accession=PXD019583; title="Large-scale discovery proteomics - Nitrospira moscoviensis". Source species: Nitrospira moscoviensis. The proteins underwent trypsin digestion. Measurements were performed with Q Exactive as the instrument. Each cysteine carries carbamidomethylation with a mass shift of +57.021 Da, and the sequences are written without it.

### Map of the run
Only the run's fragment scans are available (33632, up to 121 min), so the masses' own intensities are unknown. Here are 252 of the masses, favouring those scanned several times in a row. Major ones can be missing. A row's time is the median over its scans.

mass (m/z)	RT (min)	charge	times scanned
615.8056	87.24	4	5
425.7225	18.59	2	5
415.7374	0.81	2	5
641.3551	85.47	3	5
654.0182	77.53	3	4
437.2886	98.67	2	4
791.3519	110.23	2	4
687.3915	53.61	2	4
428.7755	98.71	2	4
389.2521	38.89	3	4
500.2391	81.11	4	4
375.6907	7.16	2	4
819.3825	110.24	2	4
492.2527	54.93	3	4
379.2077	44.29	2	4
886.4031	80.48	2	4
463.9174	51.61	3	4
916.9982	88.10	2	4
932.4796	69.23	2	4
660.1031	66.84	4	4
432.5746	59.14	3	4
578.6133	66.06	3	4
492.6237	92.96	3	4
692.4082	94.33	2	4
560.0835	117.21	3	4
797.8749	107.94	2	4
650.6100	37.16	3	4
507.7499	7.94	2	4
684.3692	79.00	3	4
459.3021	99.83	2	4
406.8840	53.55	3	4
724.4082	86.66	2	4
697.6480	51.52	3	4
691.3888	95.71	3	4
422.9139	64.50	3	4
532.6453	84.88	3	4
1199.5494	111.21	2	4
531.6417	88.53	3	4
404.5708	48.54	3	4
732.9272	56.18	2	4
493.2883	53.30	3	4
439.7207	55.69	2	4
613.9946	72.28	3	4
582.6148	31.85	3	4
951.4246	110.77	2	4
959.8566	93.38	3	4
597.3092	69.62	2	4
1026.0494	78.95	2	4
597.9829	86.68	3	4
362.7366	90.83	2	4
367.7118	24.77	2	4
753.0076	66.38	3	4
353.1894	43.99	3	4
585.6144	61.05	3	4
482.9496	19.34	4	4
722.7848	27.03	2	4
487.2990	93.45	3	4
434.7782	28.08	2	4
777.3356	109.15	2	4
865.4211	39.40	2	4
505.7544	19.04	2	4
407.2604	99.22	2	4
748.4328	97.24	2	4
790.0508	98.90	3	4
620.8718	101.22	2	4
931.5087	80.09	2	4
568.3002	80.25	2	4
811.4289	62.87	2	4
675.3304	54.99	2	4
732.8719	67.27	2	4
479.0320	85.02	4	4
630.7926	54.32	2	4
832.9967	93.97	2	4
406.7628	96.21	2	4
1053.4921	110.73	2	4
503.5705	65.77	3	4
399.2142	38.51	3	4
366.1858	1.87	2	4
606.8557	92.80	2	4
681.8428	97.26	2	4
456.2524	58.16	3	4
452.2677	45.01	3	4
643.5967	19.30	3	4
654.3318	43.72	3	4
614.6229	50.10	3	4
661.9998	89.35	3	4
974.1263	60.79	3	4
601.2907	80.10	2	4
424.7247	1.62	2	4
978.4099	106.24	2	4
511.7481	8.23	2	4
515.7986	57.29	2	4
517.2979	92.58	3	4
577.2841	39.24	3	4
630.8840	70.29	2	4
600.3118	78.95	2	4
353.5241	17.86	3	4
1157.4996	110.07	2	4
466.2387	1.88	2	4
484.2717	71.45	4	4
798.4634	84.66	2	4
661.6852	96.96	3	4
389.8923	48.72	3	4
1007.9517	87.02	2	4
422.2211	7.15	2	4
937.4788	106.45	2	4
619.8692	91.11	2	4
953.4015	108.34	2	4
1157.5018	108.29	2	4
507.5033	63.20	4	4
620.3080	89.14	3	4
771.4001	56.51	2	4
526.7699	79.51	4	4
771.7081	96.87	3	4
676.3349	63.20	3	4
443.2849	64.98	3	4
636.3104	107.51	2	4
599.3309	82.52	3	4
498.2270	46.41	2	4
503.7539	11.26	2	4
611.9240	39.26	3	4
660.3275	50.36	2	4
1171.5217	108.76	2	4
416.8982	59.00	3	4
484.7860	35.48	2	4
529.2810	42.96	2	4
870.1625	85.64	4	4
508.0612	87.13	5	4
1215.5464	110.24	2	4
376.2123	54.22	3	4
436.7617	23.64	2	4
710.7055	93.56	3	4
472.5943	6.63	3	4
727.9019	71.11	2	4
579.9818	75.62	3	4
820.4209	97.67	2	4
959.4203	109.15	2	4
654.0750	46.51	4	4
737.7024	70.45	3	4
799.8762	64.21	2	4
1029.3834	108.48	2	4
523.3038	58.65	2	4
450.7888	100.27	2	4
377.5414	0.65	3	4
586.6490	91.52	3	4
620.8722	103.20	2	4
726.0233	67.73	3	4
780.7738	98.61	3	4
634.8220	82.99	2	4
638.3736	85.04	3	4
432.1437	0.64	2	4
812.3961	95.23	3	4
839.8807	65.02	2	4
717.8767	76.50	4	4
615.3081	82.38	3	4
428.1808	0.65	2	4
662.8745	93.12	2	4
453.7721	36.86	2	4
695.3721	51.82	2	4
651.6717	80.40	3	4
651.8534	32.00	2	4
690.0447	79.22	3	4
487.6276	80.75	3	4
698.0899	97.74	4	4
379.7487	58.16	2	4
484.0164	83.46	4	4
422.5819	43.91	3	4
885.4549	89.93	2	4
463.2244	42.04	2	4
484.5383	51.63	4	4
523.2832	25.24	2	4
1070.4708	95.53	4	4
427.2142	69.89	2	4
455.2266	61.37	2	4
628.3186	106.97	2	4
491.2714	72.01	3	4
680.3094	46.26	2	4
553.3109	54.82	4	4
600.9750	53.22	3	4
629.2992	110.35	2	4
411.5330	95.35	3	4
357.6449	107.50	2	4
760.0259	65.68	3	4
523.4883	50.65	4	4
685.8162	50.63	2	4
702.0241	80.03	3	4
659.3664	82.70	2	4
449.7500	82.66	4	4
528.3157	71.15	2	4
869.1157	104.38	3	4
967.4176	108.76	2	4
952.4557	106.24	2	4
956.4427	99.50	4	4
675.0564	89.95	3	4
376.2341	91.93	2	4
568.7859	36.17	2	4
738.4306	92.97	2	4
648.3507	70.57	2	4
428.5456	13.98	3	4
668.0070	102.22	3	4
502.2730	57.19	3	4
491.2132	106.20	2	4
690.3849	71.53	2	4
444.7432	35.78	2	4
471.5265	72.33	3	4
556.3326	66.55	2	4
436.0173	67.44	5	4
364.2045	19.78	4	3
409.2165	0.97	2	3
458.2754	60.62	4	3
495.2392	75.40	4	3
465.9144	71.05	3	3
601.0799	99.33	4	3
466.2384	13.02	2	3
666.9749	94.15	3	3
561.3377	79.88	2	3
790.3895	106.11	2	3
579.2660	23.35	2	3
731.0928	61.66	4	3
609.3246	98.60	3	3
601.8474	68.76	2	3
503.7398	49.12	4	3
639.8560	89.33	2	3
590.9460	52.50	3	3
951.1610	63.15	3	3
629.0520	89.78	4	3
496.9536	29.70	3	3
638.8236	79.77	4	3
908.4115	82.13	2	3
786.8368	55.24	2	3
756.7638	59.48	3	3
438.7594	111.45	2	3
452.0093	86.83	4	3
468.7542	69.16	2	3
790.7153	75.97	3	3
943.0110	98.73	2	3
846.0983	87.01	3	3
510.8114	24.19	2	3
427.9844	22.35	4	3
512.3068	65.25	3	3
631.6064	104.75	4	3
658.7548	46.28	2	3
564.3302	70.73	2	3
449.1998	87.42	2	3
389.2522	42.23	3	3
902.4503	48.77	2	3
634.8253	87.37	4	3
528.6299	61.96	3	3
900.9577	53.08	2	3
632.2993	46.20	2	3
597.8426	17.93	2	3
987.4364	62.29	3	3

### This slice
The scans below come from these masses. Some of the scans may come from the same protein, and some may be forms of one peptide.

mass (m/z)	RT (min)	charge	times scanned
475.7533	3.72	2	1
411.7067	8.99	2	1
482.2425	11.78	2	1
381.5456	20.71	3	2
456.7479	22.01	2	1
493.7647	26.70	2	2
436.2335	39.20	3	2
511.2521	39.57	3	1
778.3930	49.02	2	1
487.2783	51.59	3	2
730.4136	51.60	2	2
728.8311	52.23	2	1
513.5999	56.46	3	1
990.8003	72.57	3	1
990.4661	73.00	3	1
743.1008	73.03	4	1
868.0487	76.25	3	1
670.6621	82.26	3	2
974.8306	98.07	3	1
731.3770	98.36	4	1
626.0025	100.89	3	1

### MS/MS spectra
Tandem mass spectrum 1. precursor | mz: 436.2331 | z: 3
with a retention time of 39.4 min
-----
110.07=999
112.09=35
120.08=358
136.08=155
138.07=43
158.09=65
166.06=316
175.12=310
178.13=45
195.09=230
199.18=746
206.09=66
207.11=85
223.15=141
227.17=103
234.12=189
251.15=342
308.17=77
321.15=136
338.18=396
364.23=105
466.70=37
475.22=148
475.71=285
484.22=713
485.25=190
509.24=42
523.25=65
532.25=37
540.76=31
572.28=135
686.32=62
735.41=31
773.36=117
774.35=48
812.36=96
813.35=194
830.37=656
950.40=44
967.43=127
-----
Matched peaks:
y1: 175.12
y2: 338.18
y3: 485.25
y4: 572.28
y5: 686.32
y6: 773.36
y7: 830.37
y8: 967.43
y8²⁺: 484.22
y9²⁺: 540.76
b2: 227.17
b7: 735.41
y1-NH3: 158.09
y2-NH3: 321.15
y7-H2O: 812.36
y7-NH3: 813.35
y8-NH3: 950.40
y8-H2O²⁺: 475.22
y8-NH3²⁺: 475.71
y9-NH3²⁺: 532.25
a2: 199.18
HG internal: 195.09
IH-CO internal: 223.15
IH internal: 251.15
IHG internal: 308.17
IIH internal: 364.23
Imm-H: 110.07
Imm-R-NH3: 112.09
Imm-F: 120.08
Imm-Y: 136.08
Best candidate: LIIHGSNSFYR [firm]
Source protein: DUF3386 family protein (NITMOv2_2388, A0A0K2GCX5)

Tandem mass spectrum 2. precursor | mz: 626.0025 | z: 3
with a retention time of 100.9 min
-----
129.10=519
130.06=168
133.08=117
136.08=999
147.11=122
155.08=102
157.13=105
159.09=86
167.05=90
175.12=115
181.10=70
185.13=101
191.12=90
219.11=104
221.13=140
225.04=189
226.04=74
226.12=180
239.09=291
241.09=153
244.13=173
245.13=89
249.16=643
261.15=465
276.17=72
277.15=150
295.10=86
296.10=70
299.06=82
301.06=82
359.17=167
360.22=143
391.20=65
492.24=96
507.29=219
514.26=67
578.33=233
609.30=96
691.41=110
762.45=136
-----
Matched peaks:
y1: 147.11
y2: 261.15
y3: 360.22
y4: 507.29
y5: 578.33
y6: 691.41
y7: 762.45
b2: 277.15
y1-H2O: 129.10
y2-NH3: 244.13
a2: 249.16
AL-CO internal: 157.13
AL internal: 185.13
FA-CO internal: 191.12
FA internal: 219.11
FK internal: 276.17
FKD internal: 391.20
TFKD internal: 492.24
Imm-Y: 136.08
Best candidate: LYTFKDFAQALAFVNK [firm]
Source protein: Putative pterin-4-alpha-carbinolamine dehydratase (NITMOv2_0037, A0A0K2G692)

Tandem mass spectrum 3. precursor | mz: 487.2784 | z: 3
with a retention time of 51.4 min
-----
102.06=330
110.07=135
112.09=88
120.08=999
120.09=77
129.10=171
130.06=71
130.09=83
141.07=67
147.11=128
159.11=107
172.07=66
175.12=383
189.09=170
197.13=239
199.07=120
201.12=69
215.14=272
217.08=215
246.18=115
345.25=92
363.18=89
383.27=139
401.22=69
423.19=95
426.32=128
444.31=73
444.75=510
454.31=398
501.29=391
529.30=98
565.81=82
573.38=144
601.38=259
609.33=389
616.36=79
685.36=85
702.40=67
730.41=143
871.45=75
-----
Matched peaks:
y1: 147.11
y2: 246.18
y3: 345.25
y4: 444.31
y6: 616.36
y7: 730.41
b3: 383.27
b4: 454.31
b5: 601.38
y1-H2O: 129.10
y1-NH3: 130.09
a4: 426.32
a5: 573.38
Imm-E: 102.06
Imm-R-NH3: 112.09
Imm-F: 120.08
Best candidate: RIIAFENGDVVVK [firm]
Source protein: DUF3386 family protein (NITMOv2_2388, A0A0K2GCX5)

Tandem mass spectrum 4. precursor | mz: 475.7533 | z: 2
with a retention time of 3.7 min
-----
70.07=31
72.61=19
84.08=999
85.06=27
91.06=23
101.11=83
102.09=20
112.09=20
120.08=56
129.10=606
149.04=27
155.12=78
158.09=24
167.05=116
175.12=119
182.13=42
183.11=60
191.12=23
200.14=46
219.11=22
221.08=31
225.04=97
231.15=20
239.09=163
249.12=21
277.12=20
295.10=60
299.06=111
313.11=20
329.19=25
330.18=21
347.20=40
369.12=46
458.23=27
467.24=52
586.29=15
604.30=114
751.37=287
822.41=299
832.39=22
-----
Matched peaks:
y1: 175.12
y6: 751.37
y7: 822.41
b2: 200.14
b3: 347.20
b5: 604.30
y1-NH3: 158.09
b2-H2O: 182.13
b2-NH3: 183.11
b3-H2O: 329.19
b3-NH3: 330.18
b4-H2O: 458.23
a1: 101.11
p-NH3²⁺: 467.24
Imm-K-NH3: 84.08
Imm-R-NH3: 112.09
Imm-F: 120.08
Best candidate: KAFEQTAR [firm]
Source protein: DUF3386 family protein (NITMOv2_2388, A0A0K2GCX5)

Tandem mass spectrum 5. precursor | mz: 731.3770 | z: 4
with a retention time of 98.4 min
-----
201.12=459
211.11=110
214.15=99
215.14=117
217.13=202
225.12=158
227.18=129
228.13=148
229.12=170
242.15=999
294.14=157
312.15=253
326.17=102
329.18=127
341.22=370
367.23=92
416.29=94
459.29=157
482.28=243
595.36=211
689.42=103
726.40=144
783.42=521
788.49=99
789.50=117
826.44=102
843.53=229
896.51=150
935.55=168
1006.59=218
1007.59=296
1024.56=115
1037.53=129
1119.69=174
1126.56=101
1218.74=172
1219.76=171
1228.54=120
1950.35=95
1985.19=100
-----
Matched peaks:
y4: 482.28
y5: 595.36
y6: 726.40
y7: 783.42
y8: 896.51
y9: 1024.56
y20²⁺: 1126.56
b2: 229.12
b2-H2O: 211.11
b3-H2O: 312.15
a2: 201.12
TVQ internal: 329.18
VQL internal: 341.22
Best candidate: EVTVQLGDADVQKWAQEQLGMIAVHR selected as M+1 [good]
Source protein: DUF3386 family protein (NITMOv2_2388, A0A0K2GCX5)

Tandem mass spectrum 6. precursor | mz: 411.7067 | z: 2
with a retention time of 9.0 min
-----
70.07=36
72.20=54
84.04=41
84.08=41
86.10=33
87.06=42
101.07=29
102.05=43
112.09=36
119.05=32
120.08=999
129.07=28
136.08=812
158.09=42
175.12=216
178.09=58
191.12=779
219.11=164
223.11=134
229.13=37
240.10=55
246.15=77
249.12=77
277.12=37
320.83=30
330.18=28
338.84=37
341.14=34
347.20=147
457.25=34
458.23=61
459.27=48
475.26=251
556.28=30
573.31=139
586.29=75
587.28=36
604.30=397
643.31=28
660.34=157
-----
Matched peaks:
y1: 175.12
y2: 246.15
y3: 347.20
y4: 475.26
y5: 604.30
b2: 219.11
y1-NH3: 158.09
y2-NH3: 229.13
y3-NH3: 330.18
y4-H2O: 457.25
y4-NH3: 458.23
y5-H2O: 586.29
a2: 191.12
FE-CO internal: 249.12
FE internal: 277.12
Imm-E-H2O: 84.04
Imm-Q: 101.07
Imm-E: 102.05
Imm-R-NH3: 112.09
Imm-F: 120.08
Best candidate: AFEQTAR [firm]
Source protein: DUF3386 family protein (NITMOv2_2388, A0A0K2GCX5)

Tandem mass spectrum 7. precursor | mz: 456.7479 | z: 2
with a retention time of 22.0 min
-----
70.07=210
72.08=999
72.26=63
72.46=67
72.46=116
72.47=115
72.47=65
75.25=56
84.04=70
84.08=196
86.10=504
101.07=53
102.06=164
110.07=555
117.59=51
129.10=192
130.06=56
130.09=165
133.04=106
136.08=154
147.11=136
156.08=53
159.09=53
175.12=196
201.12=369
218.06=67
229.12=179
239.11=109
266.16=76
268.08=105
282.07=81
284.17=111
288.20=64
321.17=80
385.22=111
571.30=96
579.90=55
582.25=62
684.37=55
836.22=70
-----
Matched peaks:
y1: 147.11
y2: 284.17
y3: 385.22
y4: 571.30
b2: 229.12
y1-H2O: 129.10
y1-NH3: 130.09
y2-H2O: 266.16
a2: 201.12
TH internal: 239.11
Imm-V: 72.08
Imm-E-H2O: 84.04
Imm-K-NH3: 84.08
Imm-L/I: 86.10
Imm-E: 102.06
Imm-H: 110.07
Imm-W: 159.09
Best candidate: VEIWTHK [firm]
Source protein: Putative pterin-4-alpha-carbinolamine dehydratase (NITMOv2_0037, A0A0K2G692)

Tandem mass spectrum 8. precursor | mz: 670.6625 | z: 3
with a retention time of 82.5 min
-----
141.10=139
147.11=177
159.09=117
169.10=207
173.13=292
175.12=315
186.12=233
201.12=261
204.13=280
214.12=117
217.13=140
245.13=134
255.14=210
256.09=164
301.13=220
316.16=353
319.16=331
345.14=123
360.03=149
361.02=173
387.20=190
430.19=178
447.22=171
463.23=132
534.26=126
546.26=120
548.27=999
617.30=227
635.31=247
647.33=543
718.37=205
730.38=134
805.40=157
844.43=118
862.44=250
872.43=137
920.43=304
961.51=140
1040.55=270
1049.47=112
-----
Matched peaks:
y1: 147.11
y2: 204.13
y3: 319.16
y4: 447.22
y5: 548.27
y6: 647.33
y7: 718.37
y8: 805.40
y9: 920.43
y10: 1049.47
b2: 169.10
b3: 316.16
b4: 387.20
b5: 534.26
b6: 635.31
b8: 862.44
b9: 961.51
y2-H2O: 186.12
y4-NH3: 430.19
b6-H2O: 617.30
b7-H2O: 730.38
b8-H2O: 844.43
a2: 141.10
VT-CO internal: 173.13
VT internal: 201.12
NV internal: 214.12
PF-CO internal: 217.13
PF internal: 245.13
TQD internal: 345.14
PFAF internal: 463.23
Best candidate: APFAFTINVEDSAVTQDGK [firm]
Source protein: DUF3386 family protein (NITMOv2_2388, A0A0K2GCX5)

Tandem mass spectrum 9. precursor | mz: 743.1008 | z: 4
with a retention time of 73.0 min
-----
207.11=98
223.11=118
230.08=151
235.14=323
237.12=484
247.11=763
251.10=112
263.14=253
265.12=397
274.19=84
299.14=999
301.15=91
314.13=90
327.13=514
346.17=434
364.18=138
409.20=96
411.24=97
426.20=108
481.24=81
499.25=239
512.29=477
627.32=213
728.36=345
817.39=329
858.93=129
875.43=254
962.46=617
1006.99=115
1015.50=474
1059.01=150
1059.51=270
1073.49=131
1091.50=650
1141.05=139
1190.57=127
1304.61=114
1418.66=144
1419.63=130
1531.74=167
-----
Matched peaks:
y2: 274.19
y3: 411.24
y4: 512.29
y5: 627.32
y6: 728.36
y7: 875.43
y8: 962.46
y9: 1091.50
y10: 1190.57
y11: 1304.61
y12: 1418.66
y13: 1531.74
y15²⁺: 858.93
y18²⁺: 1015.50
y19²⁺: 1059.01
b2: 265.12
b3: 364.18
y9-H2O: 1073.49
y18-NH3²⁺: 1006.99
b2-H2O: 247.11
b3-H2O: 346.17
a2: 237.12
YS-CO internal: 223.11
VY-CO internal: 235.14
YS internal: 251.10
VY internal: 263.14
YY-CO internal: 299.14
DGK internal: 301.15
PTD internal: 314.13
YY internal: 327.13
VYY internal: 426.20
PTDGK internal: 499.25
y19²⁺ iso1: 1059.51
Best candidate: YTVYYYSPTDGKLNNVESFTDTHVR [firm]
Source protein: DUF3386 family protein (NITMOv2_2388, A0A0K2GCX5)

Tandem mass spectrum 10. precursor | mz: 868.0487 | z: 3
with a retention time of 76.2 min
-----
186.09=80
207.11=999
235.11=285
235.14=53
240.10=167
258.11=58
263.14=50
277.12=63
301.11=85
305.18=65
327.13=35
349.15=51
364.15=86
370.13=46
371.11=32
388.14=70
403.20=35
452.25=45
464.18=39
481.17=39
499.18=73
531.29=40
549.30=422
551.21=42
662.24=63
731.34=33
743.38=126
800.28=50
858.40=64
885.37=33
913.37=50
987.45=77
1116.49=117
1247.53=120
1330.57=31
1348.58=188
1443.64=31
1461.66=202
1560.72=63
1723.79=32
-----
Matched peaks:
y3: 305.18
y4: 452.25
y5: 549.30
y7: 743.38
y8: 858.40
y9: 987.45
y10: 1116.49
y11: 1247.53
y12: 1348.58
y13: 1461.66
y13²⁺: 731.34
y14: 1560.72
y15: 1723.79
b2: 235.11
b3: 364.15
y5-H2O: 531.29
y12-H2O: 1330.57
y13-H2O: 1443.64
a2: 207.11
GQ internal: 186.09
YV-CO internal: 235.14
EQ-H2O internal: 240.10
EQ internal: 258.11
YV internal: 263.14
FE internal: 277.12
DGQ internal: 301.11
GQY internal: 349.15
QSDG internal: 388.14
PFGT internal: 403.20
DGQY internal: 464.18
Best candidate: SFEQSDGQYVLTMEEDGHPFGTK [firm]
Source protein: DUF3386 family protein (NITMOv2_2388, A0A0K2GCX5)

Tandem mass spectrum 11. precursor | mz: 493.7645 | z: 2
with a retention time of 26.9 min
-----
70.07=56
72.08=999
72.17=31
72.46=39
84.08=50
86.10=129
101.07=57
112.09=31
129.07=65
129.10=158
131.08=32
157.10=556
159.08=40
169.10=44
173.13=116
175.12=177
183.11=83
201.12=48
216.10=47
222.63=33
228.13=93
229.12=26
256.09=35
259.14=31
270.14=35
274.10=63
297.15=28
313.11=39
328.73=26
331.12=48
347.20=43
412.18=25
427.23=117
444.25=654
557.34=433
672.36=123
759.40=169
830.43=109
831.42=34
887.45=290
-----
Matched peaks:
y1: 175.12
y3: 347.20
y4: 444.25
y5: 557.34
y6: 672.36
y7: 759.40
y8: 830.43
y9: 887.45
b2: 157.10
b3: 228.13
y2-NH3: 259.14
y4-NH3: 427.23
b4-H2O: 297.15
b5-H2O: 412.18
a2: 129.10
GA-CO internal: 101.07
GA internal: 129.07
AS-CO internal: 131.08
AS internal: 159.08
PA internal: 169.10
DL-CO internal: 201.12
GAS internal: 216.10
DL internal: 229.12
ASD-H2O internal: 256.09
PAT internal: 270.14
ASD internal: 274.10
GASD internal: 331.12
Imm-P: 70.07
Imm-V: 72.08
Imm-L/I: 86.10
Imm-R-NH3: 112.09
Best candidate: VGASDLPATR [firm]
Source protein: DUF3386 family protein (NITMOv2_2388, A0A0K2GCX5)

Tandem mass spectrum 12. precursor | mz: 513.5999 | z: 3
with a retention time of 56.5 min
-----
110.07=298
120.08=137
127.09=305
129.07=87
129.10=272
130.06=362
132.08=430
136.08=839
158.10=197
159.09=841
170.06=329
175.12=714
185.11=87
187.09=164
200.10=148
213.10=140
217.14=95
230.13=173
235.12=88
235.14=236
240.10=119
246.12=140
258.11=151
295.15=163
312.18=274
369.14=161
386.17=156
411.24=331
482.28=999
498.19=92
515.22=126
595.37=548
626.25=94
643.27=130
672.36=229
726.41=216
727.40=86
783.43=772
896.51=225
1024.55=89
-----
Matched peaks:
y1: 175.12
y2: 312.18
y3: 411.24
y4: 482.28
y5: 595.37
y6: 726.41
y7: 783.43
y8: 896.51
b4: 515.22
b5: 643.27
y2-NH3: 295.15
b4-NH3: 498.19
b5-NH3: 626.25
a2: 230.13
AQ internal: 200.10
QE-H2O internal: 240.10
QE internal: 258.11
Imm-H: 110.07
Imm-W: 159.09
Best candidate: WAQEQLGMIAVHR [firm]
Source protein: DUF3386 family protein (NITMOv2_2388, A0A0K2GCX5)

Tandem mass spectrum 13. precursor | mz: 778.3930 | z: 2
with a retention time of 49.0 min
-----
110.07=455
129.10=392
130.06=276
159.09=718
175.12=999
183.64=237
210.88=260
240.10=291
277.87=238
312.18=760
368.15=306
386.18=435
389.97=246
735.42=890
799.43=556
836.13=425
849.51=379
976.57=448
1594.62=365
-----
Matched peaks:
y1: 175.12
y2: 312.18
y7: 799.43
b3: 386.18
y7-CH4SO: 735.42
y9-CH4SO: 976.57
Imm-H: 110.07
Imm-W: 159.09
Best candidate: WAQEQLGM(+15.99)IAVHR selected as M+1 [tentative]
Source protein: DUF3386 family protein (NITMOv2_2388, A0A0K2GCX5), if the peptide is right

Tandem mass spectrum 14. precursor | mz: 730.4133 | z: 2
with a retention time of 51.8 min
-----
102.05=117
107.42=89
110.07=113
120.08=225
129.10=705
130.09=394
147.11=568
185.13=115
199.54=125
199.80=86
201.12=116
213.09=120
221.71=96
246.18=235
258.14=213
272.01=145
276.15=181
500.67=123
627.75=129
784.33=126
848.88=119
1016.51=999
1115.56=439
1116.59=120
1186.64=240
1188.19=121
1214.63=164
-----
Matched peaks:
y1: 147.11
y2: 246.18
b9: 1016.51
b10: 1115.56
b11: 1214.63
y1-H2O: 129.10
y1-NH3: 130.09
IA internal: 185.13
Imm-E: 102.05
Imm-F: 120.08
Best candidate: RIIAFENGDVVVK [good]
Source protein: DUF3386 family protein (NITMOv2_2388, A0A0K2GCX5)

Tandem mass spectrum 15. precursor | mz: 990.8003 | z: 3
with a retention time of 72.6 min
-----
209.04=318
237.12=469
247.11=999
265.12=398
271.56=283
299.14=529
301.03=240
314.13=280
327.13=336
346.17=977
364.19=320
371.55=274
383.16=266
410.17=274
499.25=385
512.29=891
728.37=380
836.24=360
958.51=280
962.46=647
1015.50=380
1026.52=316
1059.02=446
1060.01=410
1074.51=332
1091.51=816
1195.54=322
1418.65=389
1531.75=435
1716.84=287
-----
Matched peaks:
y4: 512.29
y6: 728.37
y8: 962.46
y9: 1091.51
y13: 1531.75
y18²⁺: 1015.50
y19²⁺: 1059.02
b2: 265.12
b3: 364.19
b2-H2O: 247.11
b3-H2O: 346.17
a2: 237.12
YY-CO internal: 299.14
PTD internal: 314.13
YY internal: 327.13
PTDGK internal: 499.25
Best candidate: YTVYYYSPTDGKLNNVESFTDTHVR selected as M+1 [good]
Source protein: DUF3386 family protein (NITMOv2_2388, A0A0K2GCX5)

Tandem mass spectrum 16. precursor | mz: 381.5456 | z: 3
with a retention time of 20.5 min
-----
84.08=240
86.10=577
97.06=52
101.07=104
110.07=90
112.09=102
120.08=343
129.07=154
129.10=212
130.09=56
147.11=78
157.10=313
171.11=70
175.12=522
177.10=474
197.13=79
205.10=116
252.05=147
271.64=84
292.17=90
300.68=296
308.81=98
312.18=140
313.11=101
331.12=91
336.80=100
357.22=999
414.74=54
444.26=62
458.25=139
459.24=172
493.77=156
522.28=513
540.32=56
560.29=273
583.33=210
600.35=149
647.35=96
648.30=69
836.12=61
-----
Against scan 11, the neutral mass is about 156.10 Da heavier. Shared peaks include scan 11's b2 and y1. Shifted by that mass: scan 11's y4 to 600.35 (y5 here).
Matched peaks:
y1: 175.12
y5: 600.35
y5²⁺: 300.68
y6²⁺: 357.22
y7²⁺: 414.74
y8²⁺: 458.25
y9²⁺: 493.77
y10²⁺: 522.28
b2: 157.10
y5-NH3: 583.33
y5-NH3²⁺: 292.17
a2: 129.10
GA-CO internal: 101.07
GA internal: 129.07
GASD internal: 331.12
Imm-L/I: 86.10
Imm-R-NH3: 112.09
Best candidate: VGASDLPATRR [firm]
Source protein: DUF3386 family protein (NITMOv2_2388, A0A0K2GCX5)

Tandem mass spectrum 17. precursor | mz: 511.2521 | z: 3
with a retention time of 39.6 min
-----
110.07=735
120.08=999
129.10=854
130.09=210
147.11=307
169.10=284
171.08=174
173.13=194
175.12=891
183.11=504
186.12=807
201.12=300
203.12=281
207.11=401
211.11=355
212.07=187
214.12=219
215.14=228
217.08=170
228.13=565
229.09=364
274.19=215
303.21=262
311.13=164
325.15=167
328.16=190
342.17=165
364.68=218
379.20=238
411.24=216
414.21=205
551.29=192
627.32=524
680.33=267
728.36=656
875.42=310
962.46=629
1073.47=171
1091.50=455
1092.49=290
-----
Compared with scan 9, this peptide measures about 1437.64 Da lighter. Shared peaks include that scan's y2, y3, y5, y6, y7, y8 and y9.
Matched peaks:
y1: 175.12
y2: 274.19
y3: 411.24
y5: 627.32
y6: 728.36
y6²⁺: 364.68
y7: 875.42
y8: 962.46
y9: 1091.50
b2: 228.13
b3: 342.17
b2-NH3: 211.11
b3-NH3: 325.15
NV-CO internal: 186.12
NV internal: 214.12
ES internal: 217.08
NN internal: 229.09
NNV internal: 328.16
Imm-H: 110.07
Imm-F: 120.08
Best candidate: LNNVESFTDTHVR [firm]
Source protein: DUF3386 family protein (NITMOv2_2388, A0A0K2GCX5)

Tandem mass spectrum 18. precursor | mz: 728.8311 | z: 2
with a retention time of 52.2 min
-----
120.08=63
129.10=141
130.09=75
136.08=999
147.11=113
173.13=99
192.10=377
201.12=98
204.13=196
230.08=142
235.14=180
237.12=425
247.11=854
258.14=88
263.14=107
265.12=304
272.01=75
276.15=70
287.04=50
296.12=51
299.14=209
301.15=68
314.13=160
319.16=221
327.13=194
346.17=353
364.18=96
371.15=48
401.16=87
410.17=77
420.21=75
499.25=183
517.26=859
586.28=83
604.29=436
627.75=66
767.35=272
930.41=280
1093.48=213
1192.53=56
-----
Matched peaks:
y1: 147.11
y2: 204.13
y3: 319.16
y4: 420.21
y5: 517.26
y6: 604.29
y7: 767.35
y8: 930.41
y9: 1093.48
b2: 265.12
b3: 364.18
y1-H2O: 129.10
y1-NH3: 130.09
y3-H2O: 301.15
y5-H2O: 499.25
y6-H2O: 586.28
b2-H2O: 247.11
b3-H2O: 346.17
a2: 237.12
TV-CO internal: 173.13
TV internal: 201.12
VY-CO internal: 235.14
VY internal: 263.14
PTD-H2O internal: 296.12
YY-CO internal: 299.14
PTD internal: 314.13
YY internal: 327.13
PTDG internal: 371.15
SPTD internal: 401.16
Imm-Y: 136.08
Best candidate: YTVYYYSPTDGK [firm]
Source protein: DUF3386 family protein (NITMOv2_2388, A0A0K2GCX5)

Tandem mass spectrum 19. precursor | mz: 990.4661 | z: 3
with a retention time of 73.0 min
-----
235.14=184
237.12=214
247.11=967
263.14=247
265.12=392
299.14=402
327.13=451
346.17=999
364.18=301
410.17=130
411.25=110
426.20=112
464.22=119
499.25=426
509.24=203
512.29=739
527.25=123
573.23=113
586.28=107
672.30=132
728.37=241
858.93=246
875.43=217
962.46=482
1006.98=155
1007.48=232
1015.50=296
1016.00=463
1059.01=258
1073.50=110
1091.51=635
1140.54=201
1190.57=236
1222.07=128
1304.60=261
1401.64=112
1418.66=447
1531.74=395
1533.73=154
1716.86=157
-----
Same neutral mass as scan 9, at another charge and at about the same time. The peaks in common include that scan's y8, y9, y10, y12, y13, y15²⁺, y18²⁺ and y19²⁺.
Matched peaks:
y3: 411.25
y4: 512.29
y6: 728.37
y7: 875.43
y8: 962.46
y9: 1091.51
y10: 1190.57
y12: 1418.66
y13: 1531.74
y15: 1716.86
y15²⁺: 858.93
y18²⁺: 1015.50
y19²⁺: 1059.01
y20²⁺: 1140.54
y21²⁺: 1222.07
b2: 265.12
b3: 364.18
b4: 527.25
y9-H2O: 1073.50
y12-NH3: 1401.64
y18-NH3²⁺: 1006.98
b2-H2O: 247.11
b3-H2O: 346.17
b4-H2O: 509.24
b5-H2O: 672.30
b13-H2O: 1533.73
a2: 237.12
a4: 499.25
VY-CO internal: 235.14
VY internal: 263.14
YY-CO internal: 299.14
YY internal: 327.13
VYY internal: 426.20
y18-NH3²⁺ iso1: 1007.48
y18²⁺ iso1: 1016.00
Best candidate: YTVYYYSPTDGKLNNVESFTDTHVR [firm]
Source protein: DUF3386 family protein (NITMOv2_2388, A0A0K2GCX5)

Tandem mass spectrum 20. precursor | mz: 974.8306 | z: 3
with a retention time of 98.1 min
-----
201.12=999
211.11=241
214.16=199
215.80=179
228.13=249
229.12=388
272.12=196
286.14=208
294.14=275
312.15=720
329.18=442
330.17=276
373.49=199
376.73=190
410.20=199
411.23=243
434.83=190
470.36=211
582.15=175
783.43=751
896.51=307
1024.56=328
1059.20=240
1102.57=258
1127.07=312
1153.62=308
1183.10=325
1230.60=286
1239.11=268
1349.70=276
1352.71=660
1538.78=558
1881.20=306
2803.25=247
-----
Matched peaks:
y7: 783.43
y8: 896.51
y9: 1024.56
y10: 1153.62
y12: 1352.71
y13: 1538.78
y21²⁺: 1183.10
b2: 229.12
b3: 330.17
b2-H2O: 211.11
b3-H2O: 312.15
b4-H2O: 411.23
a2: 201.12
VQ internal: 228.13
TVQ internal: 329.18
Best candidate: EVTVQLGDADVQKWAQEQLGMIAVHR selected as M+1 [good]
Source protein: DUF3386 family protein (NITMOv2_2388, A0A0K2GCX5)

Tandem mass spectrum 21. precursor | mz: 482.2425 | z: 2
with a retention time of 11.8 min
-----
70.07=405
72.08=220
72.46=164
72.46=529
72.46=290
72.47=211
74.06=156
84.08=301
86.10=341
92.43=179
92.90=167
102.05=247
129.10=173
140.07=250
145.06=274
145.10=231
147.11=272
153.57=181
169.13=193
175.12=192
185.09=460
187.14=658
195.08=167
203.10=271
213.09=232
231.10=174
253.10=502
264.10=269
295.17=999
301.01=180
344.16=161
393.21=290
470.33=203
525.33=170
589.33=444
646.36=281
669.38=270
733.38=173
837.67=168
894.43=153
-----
Matched peaks:
y1: 147.11
y3: 393.21
y5: 589.33
y5²⁺: 295.17
y6: 646.36
y7: 733.38
b2: 231.10
y1-H2O: 129.10
y5-CH4SO: 525.33
b2-H2O: 213.09
a1: 102.05
a2: 203.10
PVM(+15.99) internal: 344.16
Imm-P: 70.07
Imm-V: 72.08
Imm-T: 74.06
Imm-K-NH3: 84.08
Best candidate: ETSGPVM(+15.99)VK [firm]
Source protein: DUF3386 family protein (NITMOv2_2388, A0A0K2GCX5)

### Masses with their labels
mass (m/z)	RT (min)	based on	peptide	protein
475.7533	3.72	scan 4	KAFEQTAR	DUF3386 family protein (A0A0K2GCX5)
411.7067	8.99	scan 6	AFEQTAR	DUF3386 family protein (A0A0K2GCX5)
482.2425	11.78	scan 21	ETSGPVM(+15.99)VK	DUF3386 family protein (A0A0K2GCX5)
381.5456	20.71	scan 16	VGASDLPATRR	DUF3386 family protein (A0A0K2GCX5)
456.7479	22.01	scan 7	VEIWTHK	Putative pterin-4-alpha-carbinolamine dehydratase (A0A0K2G692)
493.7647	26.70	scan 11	VGASDLPATR	DUF3386 family protein (A0A0K2GCX5)
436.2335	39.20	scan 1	LIIHGSNSFYR	DUF3386 family protein (A0A0K2GCX5)
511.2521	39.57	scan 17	LNNVESFTDTHVR	DUF3386 family protein (A0A0K2GCX5)
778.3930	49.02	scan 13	WAQEQLGM(+15.99)IAVHR selected as M+1 (uncertain)	DUF3386 family protein (A0A0K2GCX5), if the peptide is right
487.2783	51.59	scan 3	RIIAFENGDVVVK	DUF3386 family protein (A0A0K2GCX5)
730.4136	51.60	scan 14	RIIAFENGDVVVK	DUF3386 family protein (A0A0K2GCX5)
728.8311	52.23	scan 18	YTVYYYSPTDGK	DUF3386 family protein (A0A0K2GCX5)
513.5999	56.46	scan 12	WAQEQLGMIAVHR	DUF3386 family protein (A0A0K2GCX5)
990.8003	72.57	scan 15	YTVYYYSPTDGKLNNVESFTDTHVR selected as M+1	DUF3386 family protein (A0A0K2GCX5)
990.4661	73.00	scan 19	YTVYYYSPTDGKLNNVESFTDTHVR	DUF3386 family protein (A0A0K2GCX5)
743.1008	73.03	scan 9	YTVYYYSPTDGKLNNVESFTDTHVR	DUF3386 family protein (A0A0K2GCX5)
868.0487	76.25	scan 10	SFEQSDGQYVLTMEEDGHPFGTK	DUF3386 family protein (A0A0K2GCX5)
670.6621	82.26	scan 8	APFAFTINVEDSAVTQDGK	DUF3386 family protein (A0A0K2GCX5)
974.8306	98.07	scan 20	EVTVQLGDADVQKWAQEQLGMIAVHR selected as M+1	DUF3386 family protein (A0A0K2GCX5)
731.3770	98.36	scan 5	EVTVQLGDADVQKWAQEQLGMIAVHR selected as M+1	DUF3386 family protein (A0A0K2GCX5)
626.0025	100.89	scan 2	LYTFKDFAQALAFVNK	Putative pterin-4-alpha-carbinolamine dehydratase (A0A0K2G692)

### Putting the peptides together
- Scans 1, 3, 4, 5, 6, 8, 9, 10, 11, 12, 14, 15, 16, 17, 18, 19, 20 and 21: 14 peptides of DUF3386 family protein (NITMOv2_2388, A0A0K2GCX5). These scans cover residues 23-30, 50-58, 62-87, 91-124, 143-161 and 167-214 of its 224 residues. Scan 13 may belong here too.
- Scans 2 and 7: 2 peptides of Putative pterin-4-alpha-carbinolamine dehydratase (NITMOv2_0037, A0A0K2G692). These scans cover residues 45-60 and 83-89 of its 116 residues.